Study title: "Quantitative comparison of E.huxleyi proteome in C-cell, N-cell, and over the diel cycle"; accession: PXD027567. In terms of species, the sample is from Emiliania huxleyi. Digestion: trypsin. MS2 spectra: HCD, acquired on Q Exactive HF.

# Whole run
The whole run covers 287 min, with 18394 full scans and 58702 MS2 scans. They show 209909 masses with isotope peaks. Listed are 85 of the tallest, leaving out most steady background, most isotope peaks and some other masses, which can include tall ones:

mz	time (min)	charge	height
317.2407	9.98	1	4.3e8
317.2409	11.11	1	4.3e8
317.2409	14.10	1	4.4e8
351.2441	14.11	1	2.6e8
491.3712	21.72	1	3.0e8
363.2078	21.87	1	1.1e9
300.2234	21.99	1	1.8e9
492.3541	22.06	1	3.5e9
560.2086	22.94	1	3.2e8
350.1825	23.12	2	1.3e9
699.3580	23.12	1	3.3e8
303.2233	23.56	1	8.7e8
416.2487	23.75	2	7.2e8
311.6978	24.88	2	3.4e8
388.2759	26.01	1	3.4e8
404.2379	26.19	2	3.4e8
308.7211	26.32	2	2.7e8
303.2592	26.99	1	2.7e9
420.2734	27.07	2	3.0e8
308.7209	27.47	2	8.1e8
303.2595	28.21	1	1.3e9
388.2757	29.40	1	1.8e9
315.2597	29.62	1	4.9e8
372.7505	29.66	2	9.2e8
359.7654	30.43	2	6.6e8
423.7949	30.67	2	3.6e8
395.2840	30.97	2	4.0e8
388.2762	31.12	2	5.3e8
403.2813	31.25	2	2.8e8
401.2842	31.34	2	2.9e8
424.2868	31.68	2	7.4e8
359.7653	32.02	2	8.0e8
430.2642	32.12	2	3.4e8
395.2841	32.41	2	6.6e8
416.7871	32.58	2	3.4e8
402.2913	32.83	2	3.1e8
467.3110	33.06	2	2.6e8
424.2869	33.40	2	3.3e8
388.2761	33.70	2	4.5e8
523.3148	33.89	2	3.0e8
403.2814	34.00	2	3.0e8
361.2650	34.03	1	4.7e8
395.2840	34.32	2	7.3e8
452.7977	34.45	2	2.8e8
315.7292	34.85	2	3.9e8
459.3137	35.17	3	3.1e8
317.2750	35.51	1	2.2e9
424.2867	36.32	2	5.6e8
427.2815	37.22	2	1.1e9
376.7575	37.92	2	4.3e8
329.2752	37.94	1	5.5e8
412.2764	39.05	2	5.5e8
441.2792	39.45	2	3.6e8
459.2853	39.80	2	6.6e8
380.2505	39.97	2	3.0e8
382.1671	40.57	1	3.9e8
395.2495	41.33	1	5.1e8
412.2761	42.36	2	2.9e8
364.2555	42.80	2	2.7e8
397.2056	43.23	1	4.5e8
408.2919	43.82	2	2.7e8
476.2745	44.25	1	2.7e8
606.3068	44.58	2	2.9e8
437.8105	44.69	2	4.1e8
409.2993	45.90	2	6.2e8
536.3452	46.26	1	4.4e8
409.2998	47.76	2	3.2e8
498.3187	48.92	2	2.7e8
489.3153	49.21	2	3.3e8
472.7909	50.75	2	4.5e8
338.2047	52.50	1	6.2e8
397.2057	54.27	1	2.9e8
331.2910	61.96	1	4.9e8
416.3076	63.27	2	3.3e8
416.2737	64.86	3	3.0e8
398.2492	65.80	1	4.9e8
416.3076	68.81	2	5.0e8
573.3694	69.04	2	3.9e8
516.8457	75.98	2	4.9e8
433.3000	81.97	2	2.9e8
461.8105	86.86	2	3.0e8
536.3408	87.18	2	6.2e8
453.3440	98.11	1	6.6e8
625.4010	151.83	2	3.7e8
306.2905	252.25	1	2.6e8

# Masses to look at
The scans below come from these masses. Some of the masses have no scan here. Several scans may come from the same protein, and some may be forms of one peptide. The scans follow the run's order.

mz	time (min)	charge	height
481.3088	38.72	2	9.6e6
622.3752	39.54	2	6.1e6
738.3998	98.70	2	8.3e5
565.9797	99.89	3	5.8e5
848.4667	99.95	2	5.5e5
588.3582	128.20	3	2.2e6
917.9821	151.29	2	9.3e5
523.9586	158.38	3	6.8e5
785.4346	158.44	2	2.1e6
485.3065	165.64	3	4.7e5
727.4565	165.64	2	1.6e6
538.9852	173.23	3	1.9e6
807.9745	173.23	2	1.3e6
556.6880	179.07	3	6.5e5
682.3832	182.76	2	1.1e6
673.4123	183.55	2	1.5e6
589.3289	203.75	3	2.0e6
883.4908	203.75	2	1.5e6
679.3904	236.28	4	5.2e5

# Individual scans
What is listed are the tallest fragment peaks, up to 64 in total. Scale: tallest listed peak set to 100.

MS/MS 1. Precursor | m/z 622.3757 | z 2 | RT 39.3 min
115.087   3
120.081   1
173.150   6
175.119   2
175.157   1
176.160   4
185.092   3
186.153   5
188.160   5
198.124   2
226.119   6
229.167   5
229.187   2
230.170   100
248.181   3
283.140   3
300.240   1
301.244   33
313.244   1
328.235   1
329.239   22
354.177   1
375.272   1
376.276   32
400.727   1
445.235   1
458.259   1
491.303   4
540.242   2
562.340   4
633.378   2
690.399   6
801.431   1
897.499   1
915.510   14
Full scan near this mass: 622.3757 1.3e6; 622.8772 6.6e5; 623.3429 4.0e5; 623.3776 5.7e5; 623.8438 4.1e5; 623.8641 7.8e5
Fragment annotation: int. PQ-CO (198.124) | int. PQ (226.119) | tag ion (230.170) | int. PQG (283.140) | a1 (301.244) | b1 (329.239) | int. PQGA (354.177) | y1 (376.276) | y6-H2O 2+ (400.727) | y7 2+ (458.259) | y2 (491.303) | int. PQGAAD (540.242) | y3 (562.340) | y4 (633.378) | y5 (690.399) | y6-NH3 (801.431) | y7-H2O (897.499) | y7 (915.510)
Matches:
1. [TMT6plex]-VPQGAADK[TMT6plex] | high, 99%
From: Aspartate aminotransferase (EHUX00137_LOCUS12356, A0A7S3W7D0)

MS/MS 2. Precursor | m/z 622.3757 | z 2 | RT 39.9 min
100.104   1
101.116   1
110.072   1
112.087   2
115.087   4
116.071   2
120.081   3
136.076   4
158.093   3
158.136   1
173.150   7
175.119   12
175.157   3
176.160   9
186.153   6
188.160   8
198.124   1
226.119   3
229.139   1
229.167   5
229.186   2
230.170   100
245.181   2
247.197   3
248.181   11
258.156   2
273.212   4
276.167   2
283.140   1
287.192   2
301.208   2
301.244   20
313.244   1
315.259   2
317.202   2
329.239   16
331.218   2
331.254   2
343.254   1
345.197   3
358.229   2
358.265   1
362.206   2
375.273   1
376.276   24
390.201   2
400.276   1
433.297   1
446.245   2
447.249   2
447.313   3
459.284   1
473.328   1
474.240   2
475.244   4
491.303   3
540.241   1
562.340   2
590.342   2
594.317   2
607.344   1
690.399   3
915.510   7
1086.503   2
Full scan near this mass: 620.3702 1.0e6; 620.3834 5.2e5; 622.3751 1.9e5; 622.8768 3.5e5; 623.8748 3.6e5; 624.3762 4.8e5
The same precursor as scan 1. Shared peaks include that scan's b1, y1, y2, y3, y5 and y7.
Fragment annotation: tag ion (230.170) | int. PQG (283.140) | a1 (301.244) | b1 (329.239) | y1-H2O (358.265) | y1 (376.276) | y2 (491.303) | int. PQGAAD (540.241) | y3 (562.340) | y5 (690.399) | y7 (915.510)
Matches:
1. [TMT6plex]-VPQGAADK[TMT6plex] | fairly high, 95%
From: Aspartate aminotransferase (EHUX00137_LOCUS12356, A0A7S3W7D0)

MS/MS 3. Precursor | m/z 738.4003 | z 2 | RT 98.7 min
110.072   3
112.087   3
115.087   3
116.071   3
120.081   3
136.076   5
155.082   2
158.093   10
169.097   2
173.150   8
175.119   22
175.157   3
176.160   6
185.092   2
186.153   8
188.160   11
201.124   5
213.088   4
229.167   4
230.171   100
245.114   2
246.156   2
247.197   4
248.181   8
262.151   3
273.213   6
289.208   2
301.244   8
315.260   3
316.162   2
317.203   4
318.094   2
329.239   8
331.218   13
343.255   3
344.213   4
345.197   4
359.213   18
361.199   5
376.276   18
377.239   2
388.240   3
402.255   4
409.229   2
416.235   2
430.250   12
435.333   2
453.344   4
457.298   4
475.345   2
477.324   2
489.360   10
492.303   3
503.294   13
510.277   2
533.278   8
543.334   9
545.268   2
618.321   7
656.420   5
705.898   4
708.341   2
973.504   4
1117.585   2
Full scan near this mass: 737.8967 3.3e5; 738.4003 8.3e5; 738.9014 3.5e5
Fragment annotation: imm. R-NH3 (112.087) | y1-NH3 (158.093) | y1 (175.119) | tag ion (230.171) | y2 (246.156) | y3-NH3 (316.162) | int. SDD (318.094) | a1 (331.218) | b1 (359.213) | a2 (402.255) | b2 (430.250) | y5 (503.294) | b3 (543.334) | y6 (618.321) | b4 (656.420) | b7 (973.504) | y11 (1117.585)
Matches:
1. [TMT6plex]-EALLSDDAVSAR | high, 99%
From: S5 DRBM domain-containing protein (EHUX00137_LOCUS12982, A0A7S3W7W0)

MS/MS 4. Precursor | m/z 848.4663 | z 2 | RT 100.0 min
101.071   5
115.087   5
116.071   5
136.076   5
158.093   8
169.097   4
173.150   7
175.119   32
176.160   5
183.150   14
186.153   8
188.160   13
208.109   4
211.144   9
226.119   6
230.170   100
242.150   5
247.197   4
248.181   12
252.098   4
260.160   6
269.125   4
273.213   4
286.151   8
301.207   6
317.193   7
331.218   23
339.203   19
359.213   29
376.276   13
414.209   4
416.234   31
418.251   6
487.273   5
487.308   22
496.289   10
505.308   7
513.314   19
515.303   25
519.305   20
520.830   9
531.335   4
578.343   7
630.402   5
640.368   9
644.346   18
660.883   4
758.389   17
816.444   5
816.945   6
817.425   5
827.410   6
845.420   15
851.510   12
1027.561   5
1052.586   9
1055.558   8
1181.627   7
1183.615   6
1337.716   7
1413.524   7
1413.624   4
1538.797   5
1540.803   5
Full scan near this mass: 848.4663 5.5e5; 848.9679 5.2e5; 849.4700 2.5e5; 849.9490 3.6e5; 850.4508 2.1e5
Fragment annotation: imm. Q (101.071) | y1-NH3 (158.093) | y1 (175.119) | int. PL-CO (183.150) | int. PL (211.144) | int. QP (226.119) | tag ion (230.170) | int. LQ (242.150) | y2-NH3 (286.151) | a1 (331.218) | int. PLQ (339.203) | b1 (359.213) | b2 (416.234) | a3 (487.308) | y4-NH3 (496.289) | y4 (513.314) | b3 (515.303) | b4 (644.346) | b5 (758.389) | a6 (817.425) | b6-H2O (827.410) | b6 (845.420) | y7 (851.510) | a8 (1027.561) | y9 (1052.586) | b8 (1055.558) | y10 (1181.627) | b9 (1183.615) | y12 (1337.716)
Matches:
1. [TMT6plex]-EGVENSPLQPLQR | high, 99%
From: Uncharacterized protein (EMIHUDRAFT_440223, R1FQR8)

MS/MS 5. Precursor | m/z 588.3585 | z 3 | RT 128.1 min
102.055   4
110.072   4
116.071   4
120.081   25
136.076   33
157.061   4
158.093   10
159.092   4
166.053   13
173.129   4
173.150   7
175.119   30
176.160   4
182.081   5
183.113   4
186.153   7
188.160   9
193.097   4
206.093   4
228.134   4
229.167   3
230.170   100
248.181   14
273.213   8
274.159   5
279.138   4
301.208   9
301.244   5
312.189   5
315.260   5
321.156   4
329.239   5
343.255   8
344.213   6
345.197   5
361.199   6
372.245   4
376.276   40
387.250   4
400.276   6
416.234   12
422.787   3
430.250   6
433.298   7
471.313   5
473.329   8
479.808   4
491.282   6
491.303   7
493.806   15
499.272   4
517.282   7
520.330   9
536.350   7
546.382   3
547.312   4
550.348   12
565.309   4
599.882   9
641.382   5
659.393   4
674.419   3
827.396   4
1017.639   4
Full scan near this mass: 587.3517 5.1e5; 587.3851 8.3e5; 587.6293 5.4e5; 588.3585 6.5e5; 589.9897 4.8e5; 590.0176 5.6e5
Fragment annotation: imm. Y (136.076) | y1-NH3 (158.093) | y1 (175.119) | int. VGA (228.134) | tag ion (230.170) | a1 (273.213) | b1 (301.208) | y2-NH3 (321.156) | b3 2+ (387.250) | b2 (416.234) | b5 2+ (493.806) | b6 2+ (550.348) | y5 (565.309) | b7 2+ (599.882) | y10 2+ (674.419)
Matches:
1. [TMT6plex]-ADK[TMT6plex]VNLVVGAYR | high, 99%
From: Aspartate aminotransferase (EHUX00137_LOCUS12356, A0A7S3W7D0)

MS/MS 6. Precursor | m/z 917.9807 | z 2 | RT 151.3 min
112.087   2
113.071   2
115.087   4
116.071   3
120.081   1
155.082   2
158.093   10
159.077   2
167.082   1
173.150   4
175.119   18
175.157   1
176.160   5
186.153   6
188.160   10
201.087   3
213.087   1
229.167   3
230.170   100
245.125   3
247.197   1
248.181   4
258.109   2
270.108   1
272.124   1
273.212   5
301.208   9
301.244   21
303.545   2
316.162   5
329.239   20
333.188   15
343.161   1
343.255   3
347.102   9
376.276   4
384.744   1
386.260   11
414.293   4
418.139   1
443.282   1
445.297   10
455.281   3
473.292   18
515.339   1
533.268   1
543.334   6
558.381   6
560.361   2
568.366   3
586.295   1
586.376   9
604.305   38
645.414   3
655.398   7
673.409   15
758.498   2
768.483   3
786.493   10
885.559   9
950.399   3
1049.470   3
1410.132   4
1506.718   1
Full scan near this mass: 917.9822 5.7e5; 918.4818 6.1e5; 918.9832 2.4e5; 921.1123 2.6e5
Fragment annotation: imm. R-NH3 (112.087) | y1-NH3 (158.093) | int. AS (159.077) | y1 (175.119) | int. AE (201.087) | tag ion (230.170) | y2-NH3 (245.125) | int. ADA (258.109) | int. AAE (272.124) | a1 (301.244) | y3-NH3 (316.162) | b1 (329.239) | y3 (333.188) | int. AAEA (343.161) | int. C[Carbamidomethyl]AD (347.102) | b2 (386.260) | int. C[Carbamidomethyl]ADA (418.139) | a3 (445.297) | b3-H2O (455.281) | b3 (473.292) | y5 (533.268) | a4 (558.381) | b4-H2O (568.366) | y6-H2O (586.295) | b4 (586.376) | y6 (604.305) | a5 (645.414) | b5-H2O (655.398) | b5 (673.409) | a6 (758.498) | b6-H2O (768.483) | b6 (786.493) | b7 (885.559) | y9 (950.399) | y10 (1049.470) | y15 (1506.718)
Matches:
1. [TMT6plex]-VGSLSLVC[Carbamidomethyl]ADAAEASR | high, 99%
From: Aspartate aminotransferase (EHUX00137_LOCUS12356, A0A7S3W7D0)

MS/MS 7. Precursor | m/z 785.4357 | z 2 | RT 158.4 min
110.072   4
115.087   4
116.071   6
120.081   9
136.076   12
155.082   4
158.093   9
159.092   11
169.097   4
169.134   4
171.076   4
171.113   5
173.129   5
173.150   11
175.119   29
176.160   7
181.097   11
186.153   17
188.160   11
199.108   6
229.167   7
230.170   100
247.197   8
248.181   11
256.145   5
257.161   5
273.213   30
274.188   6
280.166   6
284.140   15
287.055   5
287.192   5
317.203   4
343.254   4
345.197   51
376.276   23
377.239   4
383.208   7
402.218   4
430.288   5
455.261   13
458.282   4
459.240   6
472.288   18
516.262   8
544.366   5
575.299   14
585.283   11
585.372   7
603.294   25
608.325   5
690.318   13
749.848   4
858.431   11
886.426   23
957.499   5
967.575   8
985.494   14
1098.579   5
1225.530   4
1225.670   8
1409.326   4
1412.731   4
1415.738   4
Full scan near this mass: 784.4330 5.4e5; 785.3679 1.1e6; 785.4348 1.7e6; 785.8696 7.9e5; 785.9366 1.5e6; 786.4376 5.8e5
Fragment annotation: y1-NH3 (158.093) | imm. W (159.092) | y1 (175.119) | tag ion (230.170) | y2-NH3 (257.161) | y2 (274.188) | a1 (317.203) | b1 (345.197) | int. PWV (383.208) | b2 (402.218) | y4-NH3 (455.261) | b3 (459.240) | y4 (472.288) | b4 (516.262) | a5 (575.299) | b5-H2O (585.283) | y5 (585.372) | b5 (603.294) | a7 (858.431) | b7 (886.426) | a8 (957.499) | y8 (967.575) | b8 (985.494) | b9 (1098.579) | y12 (1225.670)
Matches:
1. [TMT6plex]-DGGGSPWVLPTVR | high, 99%
From: Aspartate aminotransferase (EHUX00137_LOCUS12356, A0A7S3W7D0)

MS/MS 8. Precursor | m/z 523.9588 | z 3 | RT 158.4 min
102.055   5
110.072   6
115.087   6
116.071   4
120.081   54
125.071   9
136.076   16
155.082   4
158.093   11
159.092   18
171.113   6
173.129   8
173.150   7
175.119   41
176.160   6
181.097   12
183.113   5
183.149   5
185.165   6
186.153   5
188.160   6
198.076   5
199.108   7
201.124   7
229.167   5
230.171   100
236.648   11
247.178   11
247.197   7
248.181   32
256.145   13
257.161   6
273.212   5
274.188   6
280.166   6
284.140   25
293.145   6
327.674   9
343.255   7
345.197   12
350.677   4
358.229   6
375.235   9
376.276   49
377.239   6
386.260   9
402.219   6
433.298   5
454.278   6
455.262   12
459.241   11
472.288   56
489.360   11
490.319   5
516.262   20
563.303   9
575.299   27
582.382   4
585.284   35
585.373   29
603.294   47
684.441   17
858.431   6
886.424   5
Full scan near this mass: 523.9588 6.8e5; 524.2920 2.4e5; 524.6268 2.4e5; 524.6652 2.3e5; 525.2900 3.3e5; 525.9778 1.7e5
The same neutral mass as scan 7, in a different charge state and at about the same time. Shared peaks include that scan's b3, b4, b5, b7, y1, y2, y4 and y5.
Fragment annotation: y1-NH3 (158.093) | imm. W (159.092) | y1 (175.119) | tag ion (230.171) | y4 2+ (236.648) | y2-NH3 (257.161) | y2 (274.188) | b1 (345.197) | y3 (375.235) | b2 (402.219) | y4-H2O (454.278) | y4-NH3 (455.262) | b3 (459.241) | y4 (472.288) | b4 (516.262) | a5 (575.299) | b5-H2O (585.284) | y5 (585.373) | b5 (603.294) | y6 (684.441) | a7 (858.431) | b7 (886.424)
Matches:
1. [TMT6plex]-DGGGSPWVLPTVR | high, 99%
From: Aspartate aminotransferase (EHUX00137_LOCUS12356, A0A7S3W7D0)

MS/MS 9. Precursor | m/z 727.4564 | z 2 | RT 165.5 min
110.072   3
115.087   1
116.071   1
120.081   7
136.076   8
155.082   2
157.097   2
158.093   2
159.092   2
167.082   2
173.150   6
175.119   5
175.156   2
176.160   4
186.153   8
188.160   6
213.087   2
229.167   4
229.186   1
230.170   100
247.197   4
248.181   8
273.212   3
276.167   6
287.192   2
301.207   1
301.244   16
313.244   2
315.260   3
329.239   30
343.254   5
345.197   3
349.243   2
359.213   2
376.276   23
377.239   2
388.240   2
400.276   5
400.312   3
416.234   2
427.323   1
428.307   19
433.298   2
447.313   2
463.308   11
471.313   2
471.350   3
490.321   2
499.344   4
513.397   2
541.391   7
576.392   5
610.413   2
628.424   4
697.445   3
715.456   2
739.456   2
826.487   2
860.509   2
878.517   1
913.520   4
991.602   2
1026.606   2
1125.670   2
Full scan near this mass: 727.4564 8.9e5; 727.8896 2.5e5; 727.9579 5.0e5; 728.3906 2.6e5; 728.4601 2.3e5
Fragment annotation: imm. Y (136.076) | tag ion (230.170) | a1 (301.244) | b1 (329.239) | y1 (376.276) | a2 (400.312) | b2 (428.307) | y2 (463.308) | a3 (513.397) | b3 (541.391) | y3 (576.392) | b4-H2O (610.413) | b4 (628.424) | b5-H2O (697.445) | b5 (715.456) | y4 (739.456) | y5 (826.487) | b6-H2O (860.509) | b6 (878.517) | y6 (913.520) | b7 (991.602) | y7 (1026.606) | y8 (1125.670)
Matches:
1. [TMT6plex]-VVLSSYLSK[TMT6plex] | high, 99%
From: Aspartate aminotransferase (EHUX00137_LOCUS12356, A0A7S3W7D0)

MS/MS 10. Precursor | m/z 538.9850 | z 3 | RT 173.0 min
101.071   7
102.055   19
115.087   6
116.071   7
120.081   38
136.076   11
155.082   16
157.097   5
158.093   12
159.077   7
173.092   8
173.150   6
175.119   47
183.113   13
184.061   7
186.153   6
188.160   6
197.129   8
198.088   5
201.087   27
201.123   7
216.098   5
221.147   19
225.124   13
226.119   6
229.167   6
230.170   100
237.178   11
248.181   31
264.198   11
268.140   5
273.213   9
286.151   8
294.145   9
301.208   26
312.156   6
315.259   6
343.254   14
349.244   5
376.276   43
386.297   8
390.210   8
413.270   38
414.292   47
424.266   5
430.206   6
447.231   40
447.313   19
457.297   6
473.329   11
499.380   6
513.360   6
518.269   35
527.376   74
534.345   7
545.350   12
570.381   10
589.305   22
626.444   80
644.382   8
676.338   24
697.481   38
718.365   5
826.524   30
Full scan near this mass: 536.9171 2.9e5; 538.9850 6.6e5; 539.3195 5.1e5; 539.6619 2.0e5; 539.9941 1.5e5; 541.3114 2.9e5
Fragment annotation: imm. Q (101.071) | imm. E (102.055) | y1-NH3 (158.093) | int. SA (159.077) | int. AE-CO (173.092) | y1 (175.119) | int. LS-H2O (183.113) | int. SQ-H2O (198.088) | int. AE (201.087) | int. LS (201.123) | int. SQ (216.098) | tag ion (230.170) | a1 (273.213) | y2-NH3 (286.151) | b1 (301.208) | a2 (386.297) | y3 (390.210) | b2 (414.292) | y4-NH3 (430.206) | y4 (447.231) | a3 (499.380) | y5 (518.269) | b3 (527.376) | y6 (589.305) | b4 (626.444) | y7 (676.338) | b5 (697.481) | b6 (826.524)
Matches:
1. [TMT6plex]-ALLVAELSAAGSQR | high, 99%
From: Aspartate aminotransferase (EHUX00137_LOCUS12356, A0A7S3W7D0)

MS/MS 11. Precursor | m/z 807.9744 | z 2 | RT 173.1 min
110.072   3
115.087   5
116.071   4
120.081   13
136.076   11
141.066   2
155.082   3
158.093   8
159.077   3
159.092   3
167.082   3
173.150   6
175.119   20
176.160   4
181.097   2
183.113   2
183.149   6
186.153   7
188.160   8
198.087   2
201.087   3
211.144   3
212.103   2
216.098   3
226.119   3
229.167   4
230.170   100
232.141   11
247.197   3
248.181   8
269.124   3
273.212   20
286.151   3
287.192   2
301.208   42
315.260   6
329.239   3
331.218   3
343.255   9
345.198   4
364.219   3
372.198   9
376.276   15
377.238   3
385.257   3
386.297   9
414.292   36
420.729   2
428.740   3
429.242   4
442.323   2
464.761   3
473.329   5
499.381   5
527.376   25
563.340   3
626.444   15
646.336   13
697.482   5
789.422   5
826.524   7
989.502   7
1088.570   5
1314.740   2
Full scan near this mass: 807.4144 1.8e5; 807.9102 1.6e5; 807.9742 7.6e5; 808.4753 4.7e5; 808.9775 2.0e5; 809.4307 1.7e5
Same neutral mass as scan 10, at another charge and at about the same time. Shared peaks include scan 10's b1, b2, b3, b4, b5, b6 and y1.
Fragment annotation: int. SA-H2O (141.066) | y1-NH3 (158.093) | int. SA (159.077) | y1 (175.119) | int. SQ-H2O (198.087) | int. AE (201.087) | int. SQ (216.098) | tag ion (230.170) | a1 (273.212) | y2-NH3 (286.151) | b1 (301.208) | y3-H2O (372.198) | a2 (386.297) | b2 (414.292) | a3 (499.381) | b3 (527.376) | b4 (626.444) | b5 (697.482) | y8 (789.422) | b6 (826.524) | y10 (989.502) | y11 (1088.570) | y13 (1314.740)
Matches:
1. [TMT6plex]-ALLVAELSAAGSQR | high, 99%
From: Aspartate aminotransferase (EHUX00137_LOCUS12356, A0A7S3W7D0)

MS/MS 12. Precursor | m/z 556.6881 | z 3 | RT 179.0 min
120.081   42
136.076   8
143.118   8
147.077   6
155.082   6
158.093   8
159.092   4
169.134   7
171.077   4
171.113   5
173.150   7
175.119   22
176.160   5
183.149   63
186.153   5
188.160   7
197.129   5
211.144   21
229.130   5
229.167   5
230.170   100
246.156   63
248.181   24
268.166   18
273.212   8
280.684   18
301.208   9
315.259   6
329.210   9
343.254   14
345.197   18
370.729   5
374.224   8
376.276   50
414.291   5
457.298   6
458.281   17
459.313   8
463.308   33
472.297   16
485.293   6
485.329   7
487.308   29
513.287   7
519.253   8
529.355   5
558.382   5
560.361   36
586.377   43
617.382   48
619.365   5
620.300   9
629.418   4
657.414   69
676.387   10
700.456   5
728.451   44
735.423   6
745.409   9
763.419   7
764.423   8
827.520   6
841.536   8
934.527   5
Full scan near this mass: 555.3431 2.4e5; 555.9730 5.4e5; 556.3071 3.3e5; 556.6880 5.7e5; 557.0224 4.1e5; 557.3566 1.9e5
Fragment annotation: tag ion (230.170) | int. PLG (268.166) | y3 2+ (280.684) | b2 (374.224) | y1 (376.276) | a3 (459.313) | y2 (463.308) | b3 (487.308) | a4 (558.382) | y3 (560.361) | b4 (586.377) | y4 (617.382) | a5 (629.418) | b5 (657.414) | a6 (700.456) | b6 (728.451) | y6 (827.520) | b7 (841.536)
Matches:
1. [TMT6plex]-GSLVAALPLGPSK[TMT6plex] | high, 99%
From: Thioredoxin domain-containing protein (EHUX00137_LOCUS124, A0A7S3RCE6)

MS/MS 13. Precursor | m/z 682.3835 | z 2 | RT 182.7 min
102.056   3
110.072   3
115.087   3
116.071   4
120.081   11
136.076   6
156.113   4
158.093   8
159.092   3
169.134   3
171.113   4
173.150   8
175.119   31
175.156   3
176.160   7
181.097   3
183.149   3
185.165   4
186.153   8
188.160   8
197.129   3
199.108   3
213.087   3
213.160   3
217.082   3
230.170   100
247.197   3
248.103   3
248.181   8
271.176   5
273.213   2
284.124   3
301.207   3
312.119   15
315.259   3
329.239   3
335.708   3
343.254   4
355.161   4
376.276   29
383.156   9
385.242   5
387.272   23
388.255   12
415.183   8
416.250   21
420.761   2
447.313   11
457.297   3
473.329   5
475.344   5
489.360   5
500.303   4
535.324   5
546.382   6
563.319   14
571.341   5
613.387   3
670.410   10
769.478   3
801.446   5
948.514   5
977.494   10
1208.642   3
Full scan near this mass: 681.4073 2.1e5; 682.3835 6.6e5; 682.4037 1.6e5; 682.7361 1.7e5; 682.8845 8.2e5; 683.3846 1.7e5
Fragment annotation: imm. F (120.081) | y1-NH3 (158.093) | imm. W (159.092) | y1 (175.119) | tag ion (230.170) | y2-NH3 (271.176) | y3 (387.272) | a1 (388.255) | int. PTTD (415.183) | b1 (416.250) | a2 (535.324) | b2 (563.319) | y7 (801.446) | y8 (948.514) | b6 (977.494)
Matches:
1. [TMT6plex]-WFPTTDVLR | low, 45%
From: Uncharacterized protein (EMIHUDRAFT_440223, R1FQR8), if the peptide is right

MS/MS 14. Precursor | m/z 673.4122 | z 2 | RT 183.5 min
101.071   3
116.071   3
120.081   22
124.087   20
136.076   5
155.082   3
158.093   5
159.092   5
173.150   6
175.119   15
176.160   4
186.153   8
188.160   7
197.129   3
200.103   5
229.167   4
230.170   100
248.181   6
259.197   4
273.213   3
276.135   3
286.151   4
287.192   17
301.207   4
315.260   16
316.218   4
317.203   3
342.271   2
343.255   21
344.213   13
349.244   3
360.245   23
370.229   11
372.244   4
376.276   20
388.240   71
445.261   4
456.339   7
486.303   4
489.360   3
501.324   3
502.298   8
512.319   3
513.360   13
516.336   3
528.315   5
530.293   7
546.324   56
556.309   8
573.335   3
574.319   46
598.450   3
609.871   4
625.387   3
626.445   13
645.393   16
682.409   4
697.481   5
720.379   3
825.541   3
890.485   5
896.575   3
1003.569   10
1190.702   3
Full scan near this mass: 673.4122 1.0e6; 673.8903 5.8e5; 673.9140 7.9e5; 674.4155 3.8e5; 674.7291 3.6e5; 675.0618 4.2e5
Fragment annotation: imm. Q (101.071) | imm. F (120.081) | y1-NH3 (158.093) | y1 (175.119) | tag ion (230.170) | y2-NH3 (286.151) | a1 (315.260) | b1 (343.255) | b2 (456.339) | b3 (513.360) | a4 (598.450) | b4 (626.445) | b5 (697.481) | y6 (720.379) | b6 (825.541) | y8 (890.485) | b7 (896.575) | y9 (1003.569)
Matches:
1. [TMT6plex]-ILGIAQAFQR | high, 98%
From: Aspartate aminotransferase (EHUX00137_LOCUS12356, A0A7S3W7D0)

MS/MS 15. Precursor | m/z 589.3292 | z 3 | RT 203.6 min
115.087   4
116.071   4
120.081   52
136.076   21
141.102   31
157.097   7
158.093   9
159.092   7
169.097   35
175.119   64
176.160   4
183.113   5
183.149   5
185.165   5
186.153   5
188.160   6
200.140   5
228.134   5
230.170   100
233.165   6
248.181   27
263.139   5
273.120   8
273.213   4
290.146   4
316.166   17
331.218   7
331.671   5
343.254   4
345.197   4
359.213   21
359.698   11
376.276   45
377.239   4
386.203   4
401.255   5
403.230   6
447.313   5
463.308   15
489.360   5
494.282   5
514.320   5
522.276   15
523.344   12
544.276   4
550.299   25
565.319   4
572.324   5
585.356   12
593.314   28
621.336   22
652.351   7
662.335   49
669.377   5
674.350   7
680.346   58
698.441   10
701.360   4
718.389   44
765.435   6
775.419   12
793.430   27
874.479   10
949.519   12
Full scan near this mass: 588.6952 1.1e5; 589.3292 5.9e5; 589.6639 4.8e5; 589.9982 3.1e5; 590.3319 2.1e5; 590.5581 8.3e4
Fragment annotation: imm. F (120.081) | imm. Y (136.076) | int. PA-CO (141.102) | int. VG (157.097) | y1-NH3 (158.093) | int. PA (169.097) | y1 (175.119) | tag ion (230.170) | y2-NH3 (273.120) | y2 (290.146) | int. PAF (316.166) | a1 (331.218) | b1 (359.213) | y6 2+ (359.698) | y3-NH3 (386.203) | y3 (403.230) | a2 (494.282) | b2 (522.276) | int. PAFLD (544.276) | y4 (550.299) | a3 (565.319) | b3 (593.314) | y5 (621.336) | a4 (652.351) | b4-H2O (662.335) | b4 (680.346) | y6-NH3 (701.360) | y6 (718.389) | a5 (765.435) | b5-H2O (775.419) | b5 (793.430) | y8 (874.479) | b7 (949.519)
Matches:
1. [TMT6plex]-EYASIVGVPAFLDR | high, 99%
From: Aspartate aminotransferase (EHUX00137_LOCUS12356, A0A7S3W7D0)

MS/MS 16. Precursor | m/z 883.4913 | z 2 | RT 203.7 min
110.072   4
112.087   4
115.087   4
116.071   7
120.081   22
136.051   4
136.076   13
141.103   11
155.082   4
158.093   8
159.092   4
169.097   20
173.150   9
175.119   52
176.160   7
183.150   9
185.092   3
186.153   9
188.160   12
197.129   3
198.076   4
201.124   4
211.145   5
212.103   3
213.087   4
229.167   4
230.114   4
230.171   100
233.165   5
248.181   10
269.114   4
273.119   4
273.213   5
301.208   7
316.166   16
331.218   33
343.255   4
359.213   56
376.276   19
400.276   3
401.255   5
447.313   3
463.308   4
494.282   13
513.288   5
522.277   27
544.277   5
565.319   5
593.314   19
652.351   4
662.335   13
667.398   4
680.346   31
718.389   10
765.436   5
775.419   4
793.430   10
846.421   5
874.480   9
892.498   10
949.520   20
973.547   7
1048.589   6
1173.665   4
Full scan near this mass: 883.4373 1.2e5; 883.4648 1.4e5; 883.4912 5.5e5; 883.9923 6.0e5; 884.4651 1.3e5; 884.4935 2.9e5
The same neutral mass as scan 15, at another charge and at about the same time. Shared peaks include that scan's b2, b3, b4, b5, b7, y1, y6 and y8.
Fragment annotation: imm. R-NH3 (112.087) | imm. F (120.081) | imm. Y (136.076) | int. PA-CO (141.103) | y1-NH3 (158.093) | int. PA (169.097) | y1 (175.119) | int. VP (197.129) | int. SI (201.124) | tag ion (230.171) | y2-NH3 (273.119) | int. PAF (316.166) | a1 (331.218) | b1 (359.213) | a2 (494.282) | b2 (522.277) | int. PAFLD (544.277) | a3 (565.319) | b3 (593.314) | a4 (652.351) | b4-H2O (662.335) | b4 (680.346) | y6 (718.389) | a5 (765.436) | b5-H2O (775.419) | b5 (793.430) | y8 (874.480) | b6 (892.498) | b7 (949.520) | y9 (973.547) | b8 (1048.589) | y11 (1173.665)
Matches:
1. [TMT6plex]-EYASIVGVPAFLDR | high, 99%
From: Aspartate aminotransferase (EHUX00137_LOCUS12356, A0A7S3W7D0)

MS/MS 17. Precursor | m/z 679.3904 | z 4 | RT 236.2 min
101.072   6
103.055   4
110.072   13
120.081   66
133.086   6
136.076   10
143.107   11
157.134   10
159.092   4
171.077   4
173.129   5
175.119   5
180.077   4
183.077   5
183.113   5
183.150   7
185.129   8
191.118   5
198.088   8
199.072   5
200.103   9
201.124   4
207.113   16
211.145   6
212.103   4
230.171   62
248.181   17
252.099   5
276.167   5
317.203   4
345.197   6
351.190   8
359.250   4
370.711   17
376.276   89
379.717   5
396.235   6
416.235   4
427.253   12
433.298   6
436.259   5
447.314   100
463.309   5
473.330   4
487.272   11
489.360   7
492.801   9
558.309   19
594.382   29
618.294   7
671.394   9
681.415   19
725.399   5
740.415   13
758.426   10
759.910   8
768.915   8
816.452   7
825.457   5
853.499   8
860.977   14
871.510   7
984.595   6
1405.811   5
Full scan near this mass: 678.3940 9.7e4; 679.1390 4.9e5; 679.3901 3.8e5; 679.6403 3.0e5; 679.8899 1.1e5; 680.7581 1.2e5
Fragment annotation: imm. Q (101.072) | imm. H (110.072) | imm. F (120.081) | int. AL-CO (157.134) | int. LS-CO (173.129) | int. LS-H2O (183.113) | int. AL (185.129) | int. AQ (200.103) | int. LS (201.124) | tag ion (230.171) | a1 (317.203) | b1 (345.197) | y1-NH3 (359.250) | y1 (376.276) | y5-H2O 2+ (396.235) | b2 (416.235) | int. LLAE (427.253) | y2 (447.314) | b3 (487.272) | b4 (558.309) | y3 (594.382) | b5 (671.394) | y4 (681.415) | b13 2+ (725.399) | b6-H2O (740.415) | b6 (758.426) | b14-H2O 2+ (759.910) | b14 2+ (768.915) | b15-H2O 2+ (816.452) | b15 2+ (825.457) | b7-H2O (853.499) | b16 2+ (860.977) | b7 (871.510) | b8 (984.595)
Matches:
1. [TMT6plex]-DAAALSLLAEAGHSLALAQSFAK[TMT6plex] isolated at M+1 | high, 99%
From: Aspartate aminotransferase (EHUX00137_LOCUS12356, A0A7S3W7D0)

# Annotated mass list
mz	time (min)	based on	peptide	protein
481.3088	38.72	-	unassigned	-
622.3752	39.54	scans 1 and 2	[TMT6plex]-VPQGAADK[TMT6plex]	Aspartate aminotransferase (A0A7S3W7D0)
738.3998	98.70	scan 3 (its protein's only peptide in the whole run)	[TMT6plex]-EALLSDDAVSAR	S5 DRBM domain-containing protein (A0A7S3W7W0) (rests on one peptide)
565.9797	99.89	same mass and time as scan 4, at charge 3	[TMT6plex]-EGVENSPLQPLQR	Uncharacterized protein (R1FQR8)
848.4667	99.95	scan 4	[TMT6plex]-EGVENSPLQPLQR	Uncharacterized protein (R1FQR8)
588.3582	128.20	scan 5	[TMT6plex]-ADK[TMT6plex]VNLVVGAYR	Aspartate aminotransferase (A0A7S3W7D0)
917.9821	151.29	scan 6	[TMT6plex]-VGSLSLVC[Carbamidomethyl]ADAAEASR	Aspartate aminotransferase (A0A7S3W7D0)
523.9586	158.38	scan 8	[TMT6plex]-DGGGSPWVLPTVR	Aspartate aminotransferase (A0A7S3W7D0)
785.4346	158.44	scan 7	[TMT6plex]-DGGGSPWVLPTVR	Aspartate aminotransferase (A0A7S3W7D0)
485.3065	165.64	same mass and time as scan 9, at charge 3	[TMT6plex]-VVLSSYLSK[TMT6plex]	Aspartate aminotransferase (A0A7S3W7D0)
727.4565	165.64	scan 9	[TMT6plex]-VVLSSYLSK[TMT6plex]	Aspartate aminotransferase (A0A7S3W7D0)
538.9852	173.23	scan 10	[TMT6plex]-ALLVAELSAAGSQR	Aspartate aminotransferase (A0A7S3W7D0)
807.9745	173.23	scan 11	[TMT6plex]-ALLVAELSAAGSQR	Aspartate aminotransferase (A0A7S3W7D0)
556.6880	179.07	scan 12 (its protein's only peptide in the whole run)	[TMT6plex]-GSLVAALPLGPSK[TMT6plex]	Thioredoxin domain-containing protein (A0A7S3RCE6) (rests on one peptide)
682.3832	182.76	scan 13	[TMT6plex]-WFPTTDVLR (only a guess)	Uncharacterized protein (R1FQR8), if the peptide is right
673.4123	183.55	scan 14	[TMT6plex]-ILGIAQAFQR	Aspartate aminotransferase (A0A7S3W7D0)
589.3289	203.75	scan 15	[TMT6plex]-EYASIVGVPAFLDR	Aspartate aminotransferase (A0A7S3W7D0)
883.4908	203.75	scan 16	[TMT6plex]-EYASIVGVPAFLDR	Aspartate aminotransferase (A0A7S3W7D0)
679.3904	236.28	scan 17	[TMT6plex]-DAAALSLLAEAGHSLALAQSFAK[TMT6plex] isolated at M+1	Aspartate aminotransferase (A0A7S3W7D0)

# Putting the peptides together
- Scans 1, 2, 5, 6, 7, 8, 9, 10, 11, 14, 15, 16 and 17: 9 peptides of Aspartate aminotransferase (EHUX00137_LOCUS12356, A0A7S3W7D0). These scans cover residues 23-49, 53-77, 91-104, 252-274, 283-298 and 351-364 of its 425 residues.